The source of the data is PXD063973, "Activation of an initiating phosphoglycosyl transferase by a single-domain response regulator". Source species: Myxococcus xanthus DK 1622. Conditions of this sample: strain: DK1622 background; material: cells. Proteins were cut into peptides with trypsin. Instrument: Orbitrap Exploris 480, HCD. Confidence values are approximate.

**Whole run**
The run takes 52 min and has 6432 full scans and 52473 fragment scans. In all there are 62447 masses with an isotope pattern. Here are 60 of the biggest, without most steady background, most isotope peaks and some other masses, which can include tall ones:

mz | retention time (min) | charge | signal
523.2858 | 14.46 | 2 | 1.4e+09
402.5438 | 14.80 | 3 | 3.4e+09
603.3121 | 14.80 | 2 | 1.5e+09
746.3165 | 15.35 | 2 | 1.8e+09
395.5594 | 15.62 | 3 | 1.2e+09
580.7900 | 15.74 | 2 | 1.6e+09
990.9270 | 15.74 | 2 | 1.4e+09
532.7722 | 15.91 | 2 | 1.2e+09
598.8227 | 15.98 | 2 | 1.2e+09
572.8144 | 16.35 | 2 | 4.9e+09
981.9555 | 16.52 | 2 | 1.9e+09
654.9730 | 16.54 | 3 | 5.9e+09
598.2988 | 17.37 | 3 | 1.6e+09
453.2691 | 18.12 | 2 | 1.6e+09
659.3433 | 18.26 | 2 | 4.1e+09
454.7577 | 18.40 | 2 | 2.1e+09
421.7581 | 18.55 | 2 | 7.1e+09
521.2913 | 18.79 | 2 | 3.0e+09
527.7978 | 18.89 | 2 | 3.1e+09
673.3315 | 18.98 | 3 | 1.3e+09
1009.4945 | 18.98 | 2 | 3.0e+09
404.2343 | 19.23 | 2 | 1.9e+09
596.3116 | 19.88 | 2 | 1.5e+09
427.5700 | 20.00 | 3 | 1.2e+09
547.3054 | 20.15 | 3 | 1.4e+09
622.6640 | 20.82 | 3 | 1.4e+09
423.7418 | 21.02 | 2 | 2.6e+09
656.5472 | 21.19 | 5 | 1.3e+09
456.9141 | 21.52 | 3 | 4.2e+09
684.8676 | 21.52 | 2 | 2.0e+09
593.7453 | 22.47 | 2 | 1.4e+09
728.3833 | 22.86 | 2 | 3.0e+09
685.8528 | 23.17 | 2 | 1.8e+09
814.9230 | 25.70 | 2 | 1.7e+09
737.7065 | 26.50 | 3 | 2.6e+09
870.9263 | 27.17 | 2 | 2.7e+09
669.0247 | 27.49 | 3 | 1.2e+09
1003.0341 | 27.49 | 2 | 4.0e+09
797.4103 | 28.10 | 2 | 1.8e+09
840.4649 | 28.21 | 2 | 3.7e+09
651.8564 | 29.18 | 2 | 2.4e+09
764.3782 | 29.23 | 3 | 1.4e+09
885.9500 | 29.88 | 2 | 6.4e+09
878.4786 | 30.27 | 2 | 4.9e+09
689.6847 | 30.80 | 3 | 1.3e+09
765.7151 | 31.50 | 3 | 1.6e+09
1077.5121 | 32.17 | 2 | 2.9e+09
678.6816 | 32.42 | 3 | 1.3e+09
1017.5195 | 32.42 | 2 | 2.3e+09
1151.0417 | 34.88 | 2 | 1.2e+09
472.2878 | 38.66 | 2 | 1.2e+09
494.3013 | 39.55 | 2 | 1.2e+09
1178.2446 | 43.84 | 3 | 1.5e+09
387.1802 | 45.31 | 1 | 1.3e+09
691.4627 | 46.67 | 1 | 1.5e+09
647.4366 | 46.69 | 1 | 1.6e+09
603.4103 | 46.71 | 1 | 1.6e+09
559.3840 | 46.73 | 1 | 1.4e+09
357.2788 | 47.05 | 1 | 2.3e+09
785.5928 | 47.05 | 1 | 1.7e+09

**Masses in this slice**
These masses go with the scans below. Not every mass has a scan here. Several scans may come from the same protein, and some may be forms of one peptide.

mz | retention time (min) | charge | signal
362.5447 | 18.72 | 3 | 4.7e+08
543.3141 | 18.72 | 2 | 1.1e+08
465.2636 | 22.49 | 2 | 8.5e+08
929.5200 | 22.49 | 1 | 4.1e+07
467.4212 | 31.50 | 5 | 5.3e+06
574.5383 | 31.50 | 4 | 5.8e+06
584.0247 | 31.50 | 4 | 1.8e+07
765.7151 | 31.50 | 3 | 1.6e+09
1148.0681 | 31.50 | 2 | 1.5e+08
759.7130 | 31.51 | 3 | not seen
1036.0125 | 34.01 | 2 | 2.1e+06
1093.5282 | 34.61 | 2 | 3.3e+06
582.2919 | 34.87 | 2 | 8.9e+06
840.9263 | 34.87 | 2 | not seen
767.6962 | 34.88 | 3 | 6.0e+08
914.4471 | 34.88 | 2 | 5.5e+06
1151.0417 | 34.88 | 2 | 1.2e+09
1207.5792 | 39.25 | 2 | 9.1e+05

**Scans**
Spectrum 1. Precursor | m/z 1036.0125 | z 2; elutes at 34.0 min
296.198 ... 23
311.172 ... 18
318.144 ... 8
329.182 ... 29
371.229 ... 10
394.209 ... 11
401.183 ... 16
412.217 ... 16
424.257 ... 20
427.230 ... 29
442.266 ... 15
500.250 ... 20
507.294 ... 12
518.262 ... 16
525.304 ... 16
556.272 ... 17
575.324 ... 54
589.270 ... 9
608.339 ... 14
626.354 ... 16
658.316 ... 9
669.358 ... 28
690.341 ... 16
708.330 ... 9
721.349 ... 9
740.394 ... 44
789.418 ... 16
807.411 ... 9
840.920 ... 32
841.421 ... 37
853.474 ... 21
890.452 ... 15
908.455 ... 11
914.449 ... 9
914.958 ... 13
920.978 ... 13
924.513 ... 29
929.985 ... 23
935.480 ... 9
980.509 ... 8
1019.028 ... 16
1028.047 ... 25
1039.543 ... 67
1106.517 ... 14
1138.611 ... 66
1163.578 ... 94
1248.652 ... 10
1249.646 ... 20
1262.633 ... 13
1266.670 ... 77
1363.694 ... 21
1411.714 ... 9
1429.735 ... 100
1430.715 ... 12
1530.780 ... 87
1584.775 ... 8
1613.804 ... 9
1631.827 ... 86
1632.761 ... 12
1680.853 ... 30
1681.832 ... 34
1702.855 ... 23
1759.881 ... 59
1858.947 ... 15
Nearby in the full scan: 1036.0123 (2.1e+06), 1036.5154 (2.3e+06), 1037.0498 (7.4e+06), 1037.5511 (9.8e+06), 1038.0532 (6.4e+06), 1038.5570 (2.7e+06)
Interpreted peaks:
y10: 1163.578
y5: 575.324
y15^2 isotope: 841.421
y15^2: 840.920
y15: 1680.853
y12: 1363.694
y6: 690.341
b9-H2O: 890.452
y16^2 isotope: 914.958
y11: 1262.633
b9: 908.455
y16^2: 914.449
b7: 708.330
What it could be:
#1 SGVFPGYTVPNVYDPMISK (prob. 90%)

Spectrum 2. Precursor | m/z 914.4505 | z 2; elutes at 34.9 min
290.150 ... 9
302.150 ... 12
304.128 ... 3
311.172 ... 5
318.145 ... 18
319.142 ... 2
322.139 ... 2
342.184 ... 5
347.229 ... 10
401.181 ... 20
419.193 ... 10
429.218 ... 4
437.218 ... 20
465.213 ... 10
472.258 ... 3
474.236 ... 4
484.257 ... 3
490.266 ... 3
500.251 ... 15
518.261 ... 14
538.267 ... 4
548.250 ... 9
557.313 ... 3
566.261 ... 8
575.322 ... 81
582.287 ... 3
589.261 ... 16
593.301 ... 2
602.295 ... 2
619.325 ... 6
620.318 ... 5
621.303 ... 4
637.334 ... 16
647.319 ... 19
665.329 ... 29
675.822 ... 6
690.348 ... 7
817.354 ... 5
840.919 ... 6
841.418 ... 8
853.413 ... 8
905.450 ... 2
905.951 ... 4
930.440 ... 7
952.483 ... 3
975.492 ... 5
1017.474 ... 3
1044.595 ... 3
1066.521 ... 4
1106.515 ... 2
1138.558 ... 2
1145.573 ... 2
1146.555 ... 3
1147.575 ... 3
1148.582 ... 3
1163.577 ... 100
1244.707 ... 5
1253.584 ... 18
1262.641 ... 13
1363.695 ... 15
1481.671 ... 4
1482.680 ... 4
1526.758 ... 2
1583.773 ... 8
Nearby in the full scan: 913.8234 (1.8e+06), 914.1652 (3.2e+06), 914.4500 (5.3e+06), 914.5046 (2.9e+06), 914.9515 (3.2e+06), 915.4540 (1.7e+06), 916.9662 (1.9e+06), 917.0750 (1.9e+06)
Compared with scan 1, this peptide measures about 243.12 Da lighter. Recurring here: scan 1's y5, y6, y10, y11, y12 and y15^2. Shifted by that mass: scan 1's b7 to 465.213 (b4 here), b9 to 665.329 (b6 here).
Interpreted peaks:
y10: 1163.577
y5: 575.322
b6: 665.329
a4: 437.218
b6-H2O: 647.319
b11: 1253.584
int(PGY): 318.145
a6: 637.334
int(PNVYD): 589.261
y12: 1363.695
int(PGYTV): 518.261
y11: 1262.641
b3: 302.150
y3: 347.229
int(PGYT): 419.193
b4: 465.213
b5-H2O: 548.250
y7: 853.413
y14: 1583.773
b5: 566.261
y15^2 isotope: 841.418
y6: 690.348
y15^2: 840.919
int(VPN): 311.172
int(PMI): 342.184
b9: 975.492
int(PMIS): 429.218
int(PNVY): 474.236
b13 isotope: 1482.680
b13: 1481.671
a5: 538.267
y9: 1066.521
precursor-H2O^2 isotope: 905.951
y8: 952.483
y10^2: 582.287
y5-H2O: 557.313
y10-NH3: 1146.555
int(GYT-H2O): 304.128
y10-H2O: 1145.573
b10: 1138.558
y13: 1526.758
int(GYT): 322.139
precursor-H2O^2: 905.450
What it could be:
#1 FPGYTVPNVYDPMISK (prob. 99%)

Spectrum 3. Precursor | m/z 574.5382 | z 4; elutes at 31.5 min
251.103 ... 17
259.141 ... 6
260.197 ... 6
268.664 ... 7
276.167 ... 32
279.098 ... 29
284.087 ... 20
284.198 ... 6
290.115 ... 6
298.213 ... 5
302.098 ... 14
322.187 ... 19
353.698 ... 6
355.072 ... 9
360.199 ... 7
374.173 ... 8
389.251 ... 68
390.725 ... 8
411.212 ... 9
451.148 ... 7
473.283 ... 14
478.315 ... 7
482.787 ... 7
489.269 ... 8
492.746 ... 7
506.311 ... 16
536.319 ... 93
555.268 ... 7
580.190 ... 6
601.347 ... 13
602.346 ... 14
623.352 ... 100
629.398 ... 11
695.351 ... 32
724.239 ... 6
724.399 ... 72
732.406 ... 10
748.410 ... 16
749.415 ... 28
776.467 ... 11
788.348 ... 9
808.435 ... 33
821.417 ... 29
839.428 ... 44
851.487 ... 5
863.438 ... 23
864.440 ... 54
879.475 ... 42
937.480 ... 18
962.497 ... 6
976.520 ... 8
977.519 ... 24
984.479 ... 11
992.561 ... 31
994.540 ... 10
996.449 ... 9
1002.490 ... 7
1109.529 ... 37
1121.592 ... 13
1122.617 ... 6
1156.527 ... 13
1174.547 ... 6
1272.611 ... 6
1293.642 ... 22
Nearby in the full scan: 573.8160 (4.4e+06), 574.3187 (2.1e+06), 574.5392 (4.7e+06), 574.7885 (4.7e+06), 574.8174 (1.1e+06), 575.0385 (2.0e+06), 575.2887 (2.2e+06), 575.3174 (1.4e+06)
Interpreted peaks:
y5: 623.352
y4: 536.319
y6: 724.399
y3: 389.251
y7: 839.428
b8: 879.475
y2: 276.167
b9: 992.561
y7-H2O: 821.417
int(DY): 279.098
b12: 1293.642
int(EGD-H2O): 284.087
int(LAH): 322.187
int(DY-CO): 251.103
b5: 506.311
int(EGD): 302.098
b10: 1121.592
y10-H2O: 1156.527
y8-H2O: 984.479
b7: 732.406
y7-H2O^2: 411.212
int(PEF): 374.173
a5: 478.315
y4^2: 268.664
int(GDYD): 451.148
y8-H2O^2: 492.746
y8: 1002.490
y2-NH3: 259.141
y10: 1174.547
y6-H2O^2: 353.698
b3: 298.213
What it could be:
#1 AILAHPEFIEGDYDTSFLTR (prob. 99%)
Probably co-isolated: GLLDFQLNAR (2+, m/z 573.82): b3 284.198, y3 360.199, y4 473.283, y6 748.410, y7 863.438, y8 976.520

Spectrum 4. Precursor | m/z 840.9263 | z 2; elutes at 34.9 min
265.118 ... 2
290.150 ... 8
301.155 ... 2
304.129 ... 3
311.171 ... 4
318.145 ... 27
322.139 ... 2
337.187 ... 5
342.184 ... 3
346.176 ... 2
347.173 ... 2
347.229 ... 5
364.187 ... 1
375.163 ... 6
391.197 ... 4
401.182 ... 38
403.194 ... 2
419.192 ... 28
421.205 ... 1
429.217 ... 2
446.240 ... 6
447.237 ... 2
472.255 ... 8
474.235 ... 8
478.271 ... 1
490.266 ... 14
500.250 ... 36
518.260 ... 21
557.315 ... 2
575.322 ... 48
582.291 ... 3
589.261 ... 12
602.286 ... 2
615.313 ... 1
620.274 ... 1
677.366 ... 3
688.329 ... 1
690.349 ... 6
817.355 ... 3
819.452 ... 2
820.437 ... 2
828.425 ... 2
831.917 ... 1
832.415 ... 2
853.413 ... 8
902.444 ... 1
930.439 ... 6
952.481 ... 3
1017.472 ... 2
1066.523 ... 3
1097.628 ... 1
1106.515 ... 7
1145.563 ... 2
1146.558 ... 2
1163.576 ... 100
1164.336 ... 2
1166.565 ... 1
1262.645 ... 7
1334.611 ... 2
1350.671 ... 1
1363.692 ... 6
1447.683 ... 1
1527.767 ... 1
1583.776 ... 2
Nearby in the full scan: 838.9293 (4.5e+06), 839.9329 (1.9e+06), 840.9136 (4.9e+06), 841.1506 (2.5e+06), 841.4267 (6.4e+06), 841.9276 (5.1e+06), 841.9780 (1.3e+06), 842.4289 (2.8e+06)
Against scan 2, the neutral mass is about 147.05 Da lighter. The peaks in common include that scan's y7, y8, y9, y10, y10^2, y11, y12 and y14. Shifted by that mass: that scan's b9 to 828.425 (b8 here), b11 to 1106.515 (b10 here), b13 to 1334.611 (b12 here).
Interpreted peaks:
y10: 1163.576
y5: 575.322
b4-H2O: 401.182
b5-H2O: 500.250
b4: 419.192
b3: 318.145
b5: 518.260
a5: 490.266
int(PNVYD): 589.261
a3: 290.150
y7: 853.413
int(PNVY): 474.235
b10: 1106.515
y11: 1262.645
y12: 1363.692
y6: 690.349
y3: 347.229
a4: 391.197
int(VPN): 311.171
y10^2: 582.291
y9: 1066.523
int(GYT-H2O): 304.129
int(PMI): 342.184
y8: 952.481
y10-NH3: 1146.558
b12: 1334.611
int(PMIS): 429.217
b8: 828.425
int(YTV-H2O): 346.176
int(GYT): 322.139
y10-H2O: 1145.563
int(YT): 265.118
precursor-H2O^2 isotope: 832.415
y14: 1583.776
y5-H2O: 557.315
int(GYTV): 421.205
int(YTV): 364.187
precursor-H2O^2: 831.917
b13: 1447.683
b6: 615.313
y4: 478.271
What it could be:
#1 PGYTVPNVYDPMISK (prob. 90%)

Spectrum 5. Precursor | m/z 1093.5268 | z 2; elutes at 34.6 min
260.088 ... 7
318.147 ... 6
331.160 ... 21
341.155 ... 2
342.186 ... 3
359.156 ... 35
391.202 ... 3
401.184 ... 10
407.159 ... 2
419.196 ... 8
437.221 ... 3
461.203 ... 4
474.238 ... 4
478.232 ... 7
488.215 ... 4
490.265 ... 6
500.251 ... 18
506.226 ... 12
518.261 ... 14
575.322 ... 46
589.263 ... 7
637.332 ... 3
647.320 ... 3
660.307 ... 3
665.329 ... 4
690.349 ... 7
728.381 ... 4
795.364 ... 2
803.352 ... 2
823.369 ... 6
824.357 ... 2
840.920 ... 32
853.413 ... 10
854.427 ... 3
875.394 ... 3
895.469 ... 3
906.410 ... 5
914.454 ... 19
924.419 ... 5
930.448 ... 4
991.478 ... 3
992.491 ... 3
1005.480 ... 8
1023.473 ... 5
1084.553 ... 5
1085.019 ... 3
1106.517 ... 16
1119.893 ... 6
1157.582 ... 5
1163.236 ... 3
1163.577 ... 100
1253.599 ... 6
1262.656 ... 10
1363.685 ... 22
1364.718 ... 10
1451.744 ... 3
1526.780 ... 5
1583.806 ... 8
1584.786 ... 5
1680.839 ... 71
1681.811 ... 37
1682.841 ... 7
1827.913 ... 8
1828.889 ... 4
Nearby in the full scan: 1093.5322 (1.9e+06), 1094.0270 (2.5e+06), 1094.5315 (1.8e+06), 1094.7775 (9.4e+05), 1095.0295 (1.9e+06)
Relative to scan 1, the neutral mass is about 115.03 Da heavier. Shared peaks include scan 1's y5, y6, y10, y11, y12, y15, y15^2 and y16^2. Moved by the same mass: scan 1's b7 to 823.369 (b8 here), b9 to 1023.473 (b10 here).
Interpreted peaks:
y10: 1163.577
y15: 1680.839
y5: 575.322
b4: 359.156
y15^2: 840.920
y12: 1363.685
a4: 331.160
y16^2: 914.454
int(PGYTV): 518.261
b5: 506.226
y7: 853.413
y11: 1262.656
b10-H2O: 1005.480
y14: 1583.806
int(PGYT): 419.196
y16: 1827.913
a5: 478.232
int(PNVYD): 589.263
b3: 260.088
y6: 690.349
b8: 823.369
int(PGY): 318.147
y13: 1526.780
b10: 1023.473
b9: 924.419
b9-H2O: 906.410
int(PNVY): 474.238
b5-H2O: 488.215
precursor-NH3^2: 1085.019
y18^2: 992.491
b7: 660.307
int(PMI): 342.186
a8: 795.364
What it could be:
#1 DSGVFPGYTVPNVYDPMISK (prob. 99%)

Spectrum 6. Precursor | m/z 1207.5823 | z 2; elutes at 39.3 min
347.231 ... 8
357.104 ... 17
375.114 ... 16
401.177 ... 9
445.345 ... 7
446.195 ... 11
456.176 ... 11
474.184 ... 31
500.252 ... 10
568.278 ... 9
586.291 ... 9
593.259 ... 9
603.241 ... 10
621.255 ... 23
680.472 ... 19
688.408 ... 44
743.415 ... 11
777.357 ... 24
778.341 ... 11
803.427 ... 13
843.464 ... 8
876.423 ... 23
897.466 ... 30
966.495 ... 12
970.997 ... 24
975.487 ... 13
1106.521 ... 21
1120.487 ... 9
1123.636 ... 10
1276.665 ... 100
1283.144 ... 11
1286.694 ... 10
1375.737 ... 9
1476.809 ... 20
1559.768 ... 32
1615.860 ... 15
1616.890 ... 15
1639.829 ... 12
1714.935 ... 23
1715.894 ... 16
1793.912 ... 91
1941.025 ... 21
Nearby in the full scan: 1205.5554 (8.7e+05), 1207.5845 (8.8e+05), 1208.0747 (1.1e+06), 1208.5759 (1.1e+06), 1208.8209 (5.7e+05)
Interpreted peaks:
y11: 1276.665
y16: 1793.912
y6: 688.408
b5: 474.184
y16^2: 897.466
y17^2: 970.997
b6: 621.255
b4-H2O: 357.104
b4: 375.114
y7: 803.427
y14: 1639.829
y8: 966.495
b5-H2O: 456.176
b6-H2O: 603.241
y12: 1375.737
b11-H2O: 1120.487
a6: 593.259
y3: 347.231
What it could be:
#1 DDSGVFPGYTVPNVYDPMISKL (prob. 90%)

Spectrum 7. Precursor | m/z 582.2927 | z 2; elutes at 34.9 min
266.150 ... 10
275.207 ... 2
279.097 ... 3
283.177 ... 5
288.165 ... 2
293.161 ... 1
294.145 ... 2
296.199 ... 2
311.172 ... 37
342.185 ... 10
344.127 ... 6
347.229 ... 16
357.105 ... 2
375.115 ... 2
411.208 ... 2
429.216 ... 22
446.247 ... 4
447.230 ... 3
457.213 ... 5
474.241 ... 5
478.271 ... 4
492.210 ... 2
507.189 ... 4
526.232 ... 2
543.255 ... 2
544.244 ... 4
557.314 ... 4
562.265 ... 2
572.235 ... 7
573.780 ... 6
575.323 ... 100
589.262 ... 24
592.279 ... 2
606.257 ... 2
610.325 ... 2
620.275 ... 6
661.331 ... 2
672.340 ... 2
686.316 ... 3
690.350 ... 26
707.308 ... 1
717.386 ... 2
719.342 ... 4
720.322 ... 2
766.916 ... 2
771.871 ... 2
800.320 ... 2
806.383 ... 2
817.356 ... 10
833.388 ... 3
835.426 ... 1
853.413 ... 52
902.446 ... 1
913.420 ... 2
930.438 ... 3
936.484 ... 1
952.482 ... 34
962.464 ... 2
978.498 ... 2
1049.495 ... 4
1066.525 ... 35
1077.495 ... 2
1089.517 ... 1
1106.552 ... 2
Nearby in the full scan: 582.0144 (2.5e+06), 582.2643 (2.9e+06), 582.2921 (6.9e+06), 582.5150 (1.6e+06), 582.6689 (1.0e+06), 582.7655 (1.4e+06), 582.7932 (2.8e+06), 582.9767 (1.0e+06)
Compared with scan 4, the neutral mass is about 517.27 Da lighter. The peaks in common include that scan's y3, y4, y5, y6, y7, y8 and y9. Shifted by that mass: that scan's b12 to 817.356 (b7 here).
Interpreted peaks:
y5: 575.323
y7: 853.413
b3: 311.172
y9: 1066.525
y8: 952.482
y6: 690.350
b5: 589.262
int(PMIS): 429.216
y3: 347.229
int(PMI): 342.185
b7: 817.356
b5-NH3: 572.235
int(DPM): 344.127
precursor-NH3^2: 573.780
a3: 283.177
b4-NH3: 457.213
y5-H2O: 557.314
y9-NH3: 1049.495
int(YDPM): 507.189
y4: 478.271
b8: 930.438
int(YD): 279.097
b6: 686.316
b3-NH3: 294.145
y6-H2O: 672.340
int(NVYD): 492.210
y5^2: 288.165
b8-NH3: 913.420
b3-H2O: 293.161
a8: 902.446
What it could be:
#1 PNVYDPMISK (prob. 99%)

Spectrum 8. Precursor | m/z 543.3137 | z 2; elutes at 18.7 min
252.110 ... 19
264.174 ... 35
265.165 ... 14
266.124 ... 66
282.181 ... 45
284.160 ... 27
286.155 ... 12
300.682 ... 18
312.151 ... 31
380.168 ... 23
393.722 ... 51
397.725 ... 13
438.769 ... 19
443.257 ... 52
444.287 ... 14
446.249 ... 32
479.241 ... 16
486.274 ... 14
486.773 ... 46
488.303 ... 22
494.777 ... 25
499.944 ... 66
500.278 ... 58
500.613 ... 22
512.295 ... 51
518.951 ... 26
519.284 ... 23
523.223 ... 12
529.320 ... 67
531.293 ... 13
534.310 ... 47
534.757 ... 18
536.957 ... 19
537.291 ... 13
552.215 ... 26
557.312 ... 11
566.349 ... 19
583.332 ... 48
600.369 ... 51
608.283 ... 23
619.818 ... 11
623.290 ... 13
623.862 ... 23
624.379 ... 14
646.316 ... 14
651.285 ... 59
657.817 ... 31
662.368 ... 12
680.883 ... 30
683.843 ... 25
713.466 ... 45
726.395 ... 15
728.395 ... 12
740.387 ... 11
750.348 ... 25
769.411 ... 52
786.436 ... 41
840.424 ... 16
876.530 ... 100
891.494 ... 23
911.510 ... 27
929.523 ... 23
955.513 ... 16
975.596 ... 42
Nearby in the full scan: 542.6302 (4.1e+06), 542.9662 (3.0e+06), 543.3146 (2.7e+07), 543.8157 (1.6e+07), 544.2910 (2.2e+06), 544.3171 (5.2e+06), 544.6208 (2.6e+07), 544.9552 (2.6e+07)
Interpreted peaks:
y4: 529.320
y6-NH3: 769.411
y7^2: 443.257
y4-NH3: 512.295
y6^2: 393.722
y5-NH3: 583.332
precursor-H2O^2: 534.310
y8^2: 486.773
b3-H2O: 282.181
y6: 786.436
b8: 911.510
y5^2: 300.682
y8-NH3: 955.513
y4^2: 265.165
b4: 486.274
b5: 557.312
What it could be:
#1 LSVWAPTRR (prob. 99%)

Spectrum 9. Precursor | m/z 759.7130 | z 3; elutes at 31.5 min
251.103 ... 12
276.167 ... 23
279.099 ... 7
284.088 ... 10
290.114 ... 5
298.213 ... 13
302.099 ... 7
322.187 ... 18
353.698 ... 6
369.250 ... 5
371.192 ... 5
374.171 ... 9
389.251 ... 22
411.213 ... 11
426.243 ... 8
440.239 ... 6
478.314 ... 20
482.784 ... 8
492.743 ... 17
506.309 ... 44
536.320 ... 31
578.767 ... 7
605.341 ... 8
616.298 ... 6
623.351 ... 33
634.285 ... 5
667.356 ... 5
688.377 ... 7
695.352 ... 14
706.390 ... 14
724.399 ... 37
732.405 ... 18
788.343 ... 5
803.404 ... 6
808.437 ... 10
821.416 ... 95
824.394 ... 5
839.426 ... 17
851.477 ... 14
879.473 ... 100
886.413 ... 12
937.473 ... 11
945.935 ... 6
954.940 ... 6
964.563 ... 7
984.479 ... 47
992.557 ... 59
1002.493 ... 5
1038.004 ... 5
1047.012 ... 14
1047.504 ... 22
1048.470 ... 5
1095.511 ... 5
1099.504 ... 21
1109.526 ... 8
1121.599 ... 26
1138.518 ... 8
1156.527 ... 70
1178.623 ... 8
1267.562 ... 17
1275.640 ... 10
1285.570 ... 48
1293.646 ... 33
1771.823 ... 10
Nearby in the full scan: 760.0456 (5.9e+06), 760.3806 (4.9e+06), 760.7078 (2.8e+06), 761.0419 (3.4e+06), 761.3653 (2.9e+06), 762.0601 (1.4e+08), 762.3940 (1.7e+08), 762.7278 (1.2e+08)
Against scan 3, the neutral mass is about 18.01 Da lighter. The peaks in common include scan 3's b8, b9, b10, b12, y2, y3, y4 and y5. Shifted by that mass: scan 3's y6 to 706.390, y7 to 821.416, y8 to 984.479, y10 to 1156.527.
Interpreted peaks:
b8: 879.473
y7: 821.416
y10: 1156.527
b9: 992.557
y11: 1285.570
y8: 984.479
b5: 506.309
b12: 1293.646
y5: 623.351
y4: 536.320
b10: 1121.599
y2: 276.167
y3: 389.251
y9: 1099.504
a5: 478.314
b7: 732.405
int(LAH): 322.187
y8^2: 492.743
y11-H2O: 1267.562
y18^2: 1047.012
a8: 851.477
y6: 706.390
b3: 298.213
int(DY-CO): 251.103
y15^2: 886.413
y7^2: 411.213
int(EGD-H2O): 284.088
b12-H2O: 1275.640
y15: 1771.823
int(PEF): 374.171
y5-H2O: 605.341
y10-H2O: 1138.518
b11: 1178.623
int(EGD): 302.099
y6-H2O: 688.377
int(DY): 279.099
y10^2: 578.767
a9: 964.563
int(PEFIE): 616.298
y7-H2O: 803.404
y16^2: 954.940
b8^2: 440.239
y6^2: 353.698
y16-H2O^2: 945.935
y11-H2O^2: 634.285
y18-H2O^2: 1038.004
b4: 369.250
What it could be:
#1 AILAHPEFIEGDYDT[-18.0106]SFLTR (prob. 55%)
#2 AILAHPEFIEGDYD[-18.0106]TSFLTR (prob. 30%)

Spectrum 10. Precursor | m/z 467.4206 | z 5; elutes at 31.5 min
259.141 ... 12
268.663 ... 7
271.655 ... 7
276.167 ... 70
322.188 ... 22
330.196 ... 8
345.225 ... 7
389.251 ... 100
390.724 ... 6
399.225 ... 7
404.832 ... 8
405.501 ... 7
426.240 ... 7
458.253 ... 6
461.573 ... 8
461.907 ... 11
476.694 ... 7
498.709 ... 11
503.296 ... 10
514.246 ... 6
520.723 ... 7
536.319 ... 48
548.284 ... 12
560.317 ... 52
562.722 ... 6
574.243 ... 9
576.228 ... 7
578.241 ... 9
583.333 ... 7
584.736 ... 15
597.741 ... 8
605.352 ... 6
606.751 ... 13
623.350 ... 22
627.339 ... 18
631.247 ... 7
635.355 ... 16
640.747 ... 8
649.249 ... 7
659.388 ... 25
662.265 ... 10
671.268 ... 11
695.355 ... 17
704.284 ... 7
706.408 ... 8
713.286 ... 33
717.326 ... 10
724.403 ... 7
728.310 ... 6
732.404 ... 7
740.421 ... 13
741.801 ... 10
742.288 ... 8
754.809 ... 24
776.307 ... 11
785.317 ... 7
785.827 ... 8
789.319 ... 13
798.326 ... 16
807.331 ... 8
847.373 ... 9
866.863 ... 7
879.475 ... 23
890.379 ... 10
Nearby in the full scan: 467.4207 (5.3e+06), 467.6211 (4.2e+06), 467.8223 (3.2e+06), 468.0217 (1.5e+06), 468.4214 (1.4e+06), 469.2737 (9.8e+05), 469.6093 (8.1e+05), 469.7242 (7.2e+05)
Relative to scan 3, this peptide measures about 37.94 Da heavier. The peaks in common include scan 3's b7, b8, y2, y3, y4, y4^2, y5 and y6.
Interpreted peaks:
y3: 389.251
y2: 276.167
y4: 536.319
b8: 879.475
int(LAH): 322.188
y5: 623.350
y10^2: 606.751
y2-NH3: 259.141
y11^2: 671.268
y11-H2O^2: 662.265
b16-H2O^2: 890.379
y9^2: 578.241
y10-H2O^2: 597.741
b7: 732.404
y4^2: 268.663
y8^2: 520.723
y6: 724.403
What it could be:
#1 AILAHPEFIEGDYDTSFLTR with a calcium ion in place of two protons (+37.947 Da); the site is not settled (prob. 90%)

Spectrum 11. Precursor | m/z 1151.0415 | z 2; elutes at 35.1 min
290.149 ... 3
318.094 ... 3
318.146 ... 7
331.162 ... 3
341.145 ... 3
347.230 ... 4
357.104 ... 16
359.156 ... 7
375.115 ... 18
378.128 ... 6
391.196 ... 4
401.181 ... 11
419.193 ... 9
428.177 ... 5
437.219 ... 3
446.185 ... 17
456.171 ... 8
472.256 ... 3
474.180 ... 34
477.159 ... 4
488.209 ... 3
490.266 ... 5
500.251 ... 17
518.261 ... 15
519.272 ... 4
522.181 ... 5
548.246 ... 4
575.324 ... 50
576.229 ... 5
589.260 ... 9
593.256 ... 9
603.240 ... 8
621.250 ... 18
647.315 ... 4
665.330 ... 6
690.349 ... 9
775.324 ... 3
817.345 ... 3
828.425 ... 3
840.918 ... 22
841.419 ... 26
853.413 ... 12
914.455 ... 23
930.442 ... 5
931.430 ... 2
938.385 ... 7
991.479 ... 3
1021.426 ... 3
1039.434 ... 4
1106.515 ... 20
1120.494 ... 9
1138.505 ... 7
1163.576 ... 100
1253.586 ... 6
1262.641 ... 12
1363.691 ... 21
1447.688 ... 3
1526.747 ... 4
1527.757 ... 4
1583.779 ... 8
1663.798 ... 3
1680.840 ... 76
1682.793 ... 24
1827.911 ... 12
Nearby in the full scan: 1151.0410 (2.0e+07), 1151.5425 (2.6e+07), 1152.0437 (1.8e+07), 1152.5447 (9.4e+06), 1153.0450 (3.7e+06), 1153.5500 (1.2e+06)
Against scan 6, the neutral mass is about 113.08 Da lighter. The peaks in common include scan 6's b4, b5 and b6. Moved by the same mass: scan 6's y6 to 575.324 (y5 here), y7 to 690.349 (y6 here), y8 to 853.413 (y7 here), y11 to 1163.576 (y10 here), y12 to 1262.641 (y11 here).
Interpreted peaks:
y10: 1163.576
y15: 1680.840
y5: 575.324
b5: 474.180
y15^2 isotope: 841.419
y16^2: 914.455
y15^2: 840.918
y12: 1363.691
b6: 621.250
b4: 375.115
a5: 446.185
b4-H2O: 357.104
int(PGYTV): 518.261
y11: 1262.641
y16: 1827.911
y7: 853.413
int(PGYT): 419.193
int(PNVYD): 589.260
y6: 690.349
b11-H2O: 1120.494
a6: 593.256
b6-H2O: 603.240
y14: 1583.779
b5-H2O: 456.171
int(PGY): 318.146
int(DSGV): 359.156
b9: 938.385
b11: 1138.505
y13 isotope: 1527.757
y13: 1526.747
b10: 1039.434
y3: 347.230
int(SGVF): 391.196
y15-NH3: 1663.798
b3: 318.094
b8: 775.324
b10-H2O: 1021.426
What it could be:
#1 DDSGVFPGYTVPNVYDPMISK (prob. 99%)

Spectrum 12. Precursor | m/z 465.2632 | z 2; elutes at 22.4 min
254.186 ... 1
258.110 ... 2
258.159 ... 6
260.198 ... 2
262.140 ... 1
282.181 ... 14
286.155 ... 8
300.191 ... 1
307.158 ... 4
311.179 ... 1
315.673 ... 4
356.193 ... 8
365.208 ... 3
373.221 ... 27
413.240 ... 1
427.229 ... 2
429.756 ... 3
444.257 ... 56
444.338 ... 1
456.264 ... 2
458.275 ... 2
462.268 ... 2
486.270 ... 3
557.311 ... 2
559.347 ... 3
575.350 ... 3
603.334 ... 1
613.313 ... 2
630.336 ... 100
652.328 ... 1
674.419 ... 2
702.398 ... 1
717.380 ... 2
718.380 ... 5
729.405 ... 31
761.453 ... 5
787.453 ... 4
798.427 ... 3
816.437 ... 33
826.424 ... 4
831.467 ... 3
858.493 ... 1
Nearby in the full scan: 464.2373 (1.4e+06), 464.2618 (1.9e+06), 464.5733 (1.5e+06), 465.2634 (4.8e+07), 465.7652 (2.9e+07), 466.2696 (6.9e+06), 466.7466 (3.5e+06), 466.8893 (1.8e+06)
Relative to scan 8, the neutral mass is about 156.10 Da lighter. Shared peaks include that scan's b4 and b5. Shifted by that mass, divided by the ion's charge: that scan's y4 to 373.221 (y3 here), y6 to 630.336 (y5 here), y6^2 to 315.673 (y5^2 here), y7^2 to 365.208 (y6^2 here).
Interpreted peaks:
y5: 630.336
y4: 444.257
y7: 816.437
y6: 729.405
y3: 373.221
b3-H2O: 282.181
int(VW): 286.155
y3-NH3: 356.193
y2-H2O: 258.159
y5-NH3^2: 307.158
y5^2: 315.673
y7-H2O: 798.427
y6^2: 365.208
b4: 486.270
y4-NH3: 427.229
y5-NH3: 613.313
precursor-H2O^2: 456.264
b5: 557.311
a4: 458.275
b3: 300.191
What it could be:
#1 LSVWAPTR (prob. 99%)

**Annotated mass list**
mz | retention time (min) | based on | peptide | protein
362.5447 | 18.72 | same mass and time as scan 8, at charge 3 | LSVWAPTRR | pccA
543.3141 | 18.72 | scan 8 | LSVWAPTRR | pccA
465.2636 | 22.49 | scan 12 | LSVWAPTR | pccA
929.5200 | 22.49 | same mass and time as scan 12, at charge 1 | LSVWAPTR | pccA
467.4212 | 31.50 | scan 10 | AILAHPEFIEGDYDTSFLTR plus a calcium ion in place of two protons (+37.947 Da), site not determined | pccA
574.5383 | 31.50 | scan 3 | AILAHPEFIEGDYDTSFLTR | pccA
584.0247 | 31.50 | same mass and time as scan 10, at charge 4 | AILAHPEFIEGDYDTSFLTR, carrying a calcium ion in place of two protons (+37.947 Da) at an undetermined site | pccA
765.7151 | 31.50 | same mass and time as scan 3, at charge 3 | AILAHPEFIEGDYDTSFLTR | pccA
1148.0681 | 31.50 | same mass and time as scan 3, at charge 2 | AILAHPEFIEGDYDTSFLTR | pccA
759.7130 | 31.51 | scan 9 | AILAHPEFIEGDYDT[-18.0106]SFLTR (site uncertain) | pccA
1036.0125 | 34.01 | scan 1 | SGVFPGYTVPNVYDPMISK | pccA
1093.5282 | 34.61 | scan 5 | DSGVFPGYTVPNVYDPMISK | pccA
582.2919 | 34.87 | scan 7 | PNVYDPMISK | pccA
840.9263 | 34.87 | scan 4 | PGYTVPNVYDPMISK | pccA
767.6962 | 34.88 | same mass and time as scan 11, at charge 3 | DDSGVFPGYTVPNVYDPMISK | pccA
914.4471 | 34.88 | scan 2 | FPGYTVPNVYDPMISK | pccA
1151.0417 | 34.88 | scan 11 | DDSGVFPGYTVPNVYDPMISK | pccA
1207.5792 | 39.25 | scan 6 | DDSGVFPGYTVPNVYDPMISKL | pccA

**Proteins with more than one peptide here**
- Scans 1, 2, 3, 4, 5, 6, 7, 8, 9, 10, 11 and 12: 10 peptides of Propionyl-CoA carboxylase, alpha subunit (pccA, Q1DDA2). These scans cover residues 369-398 and 425-444 of its 505 residues.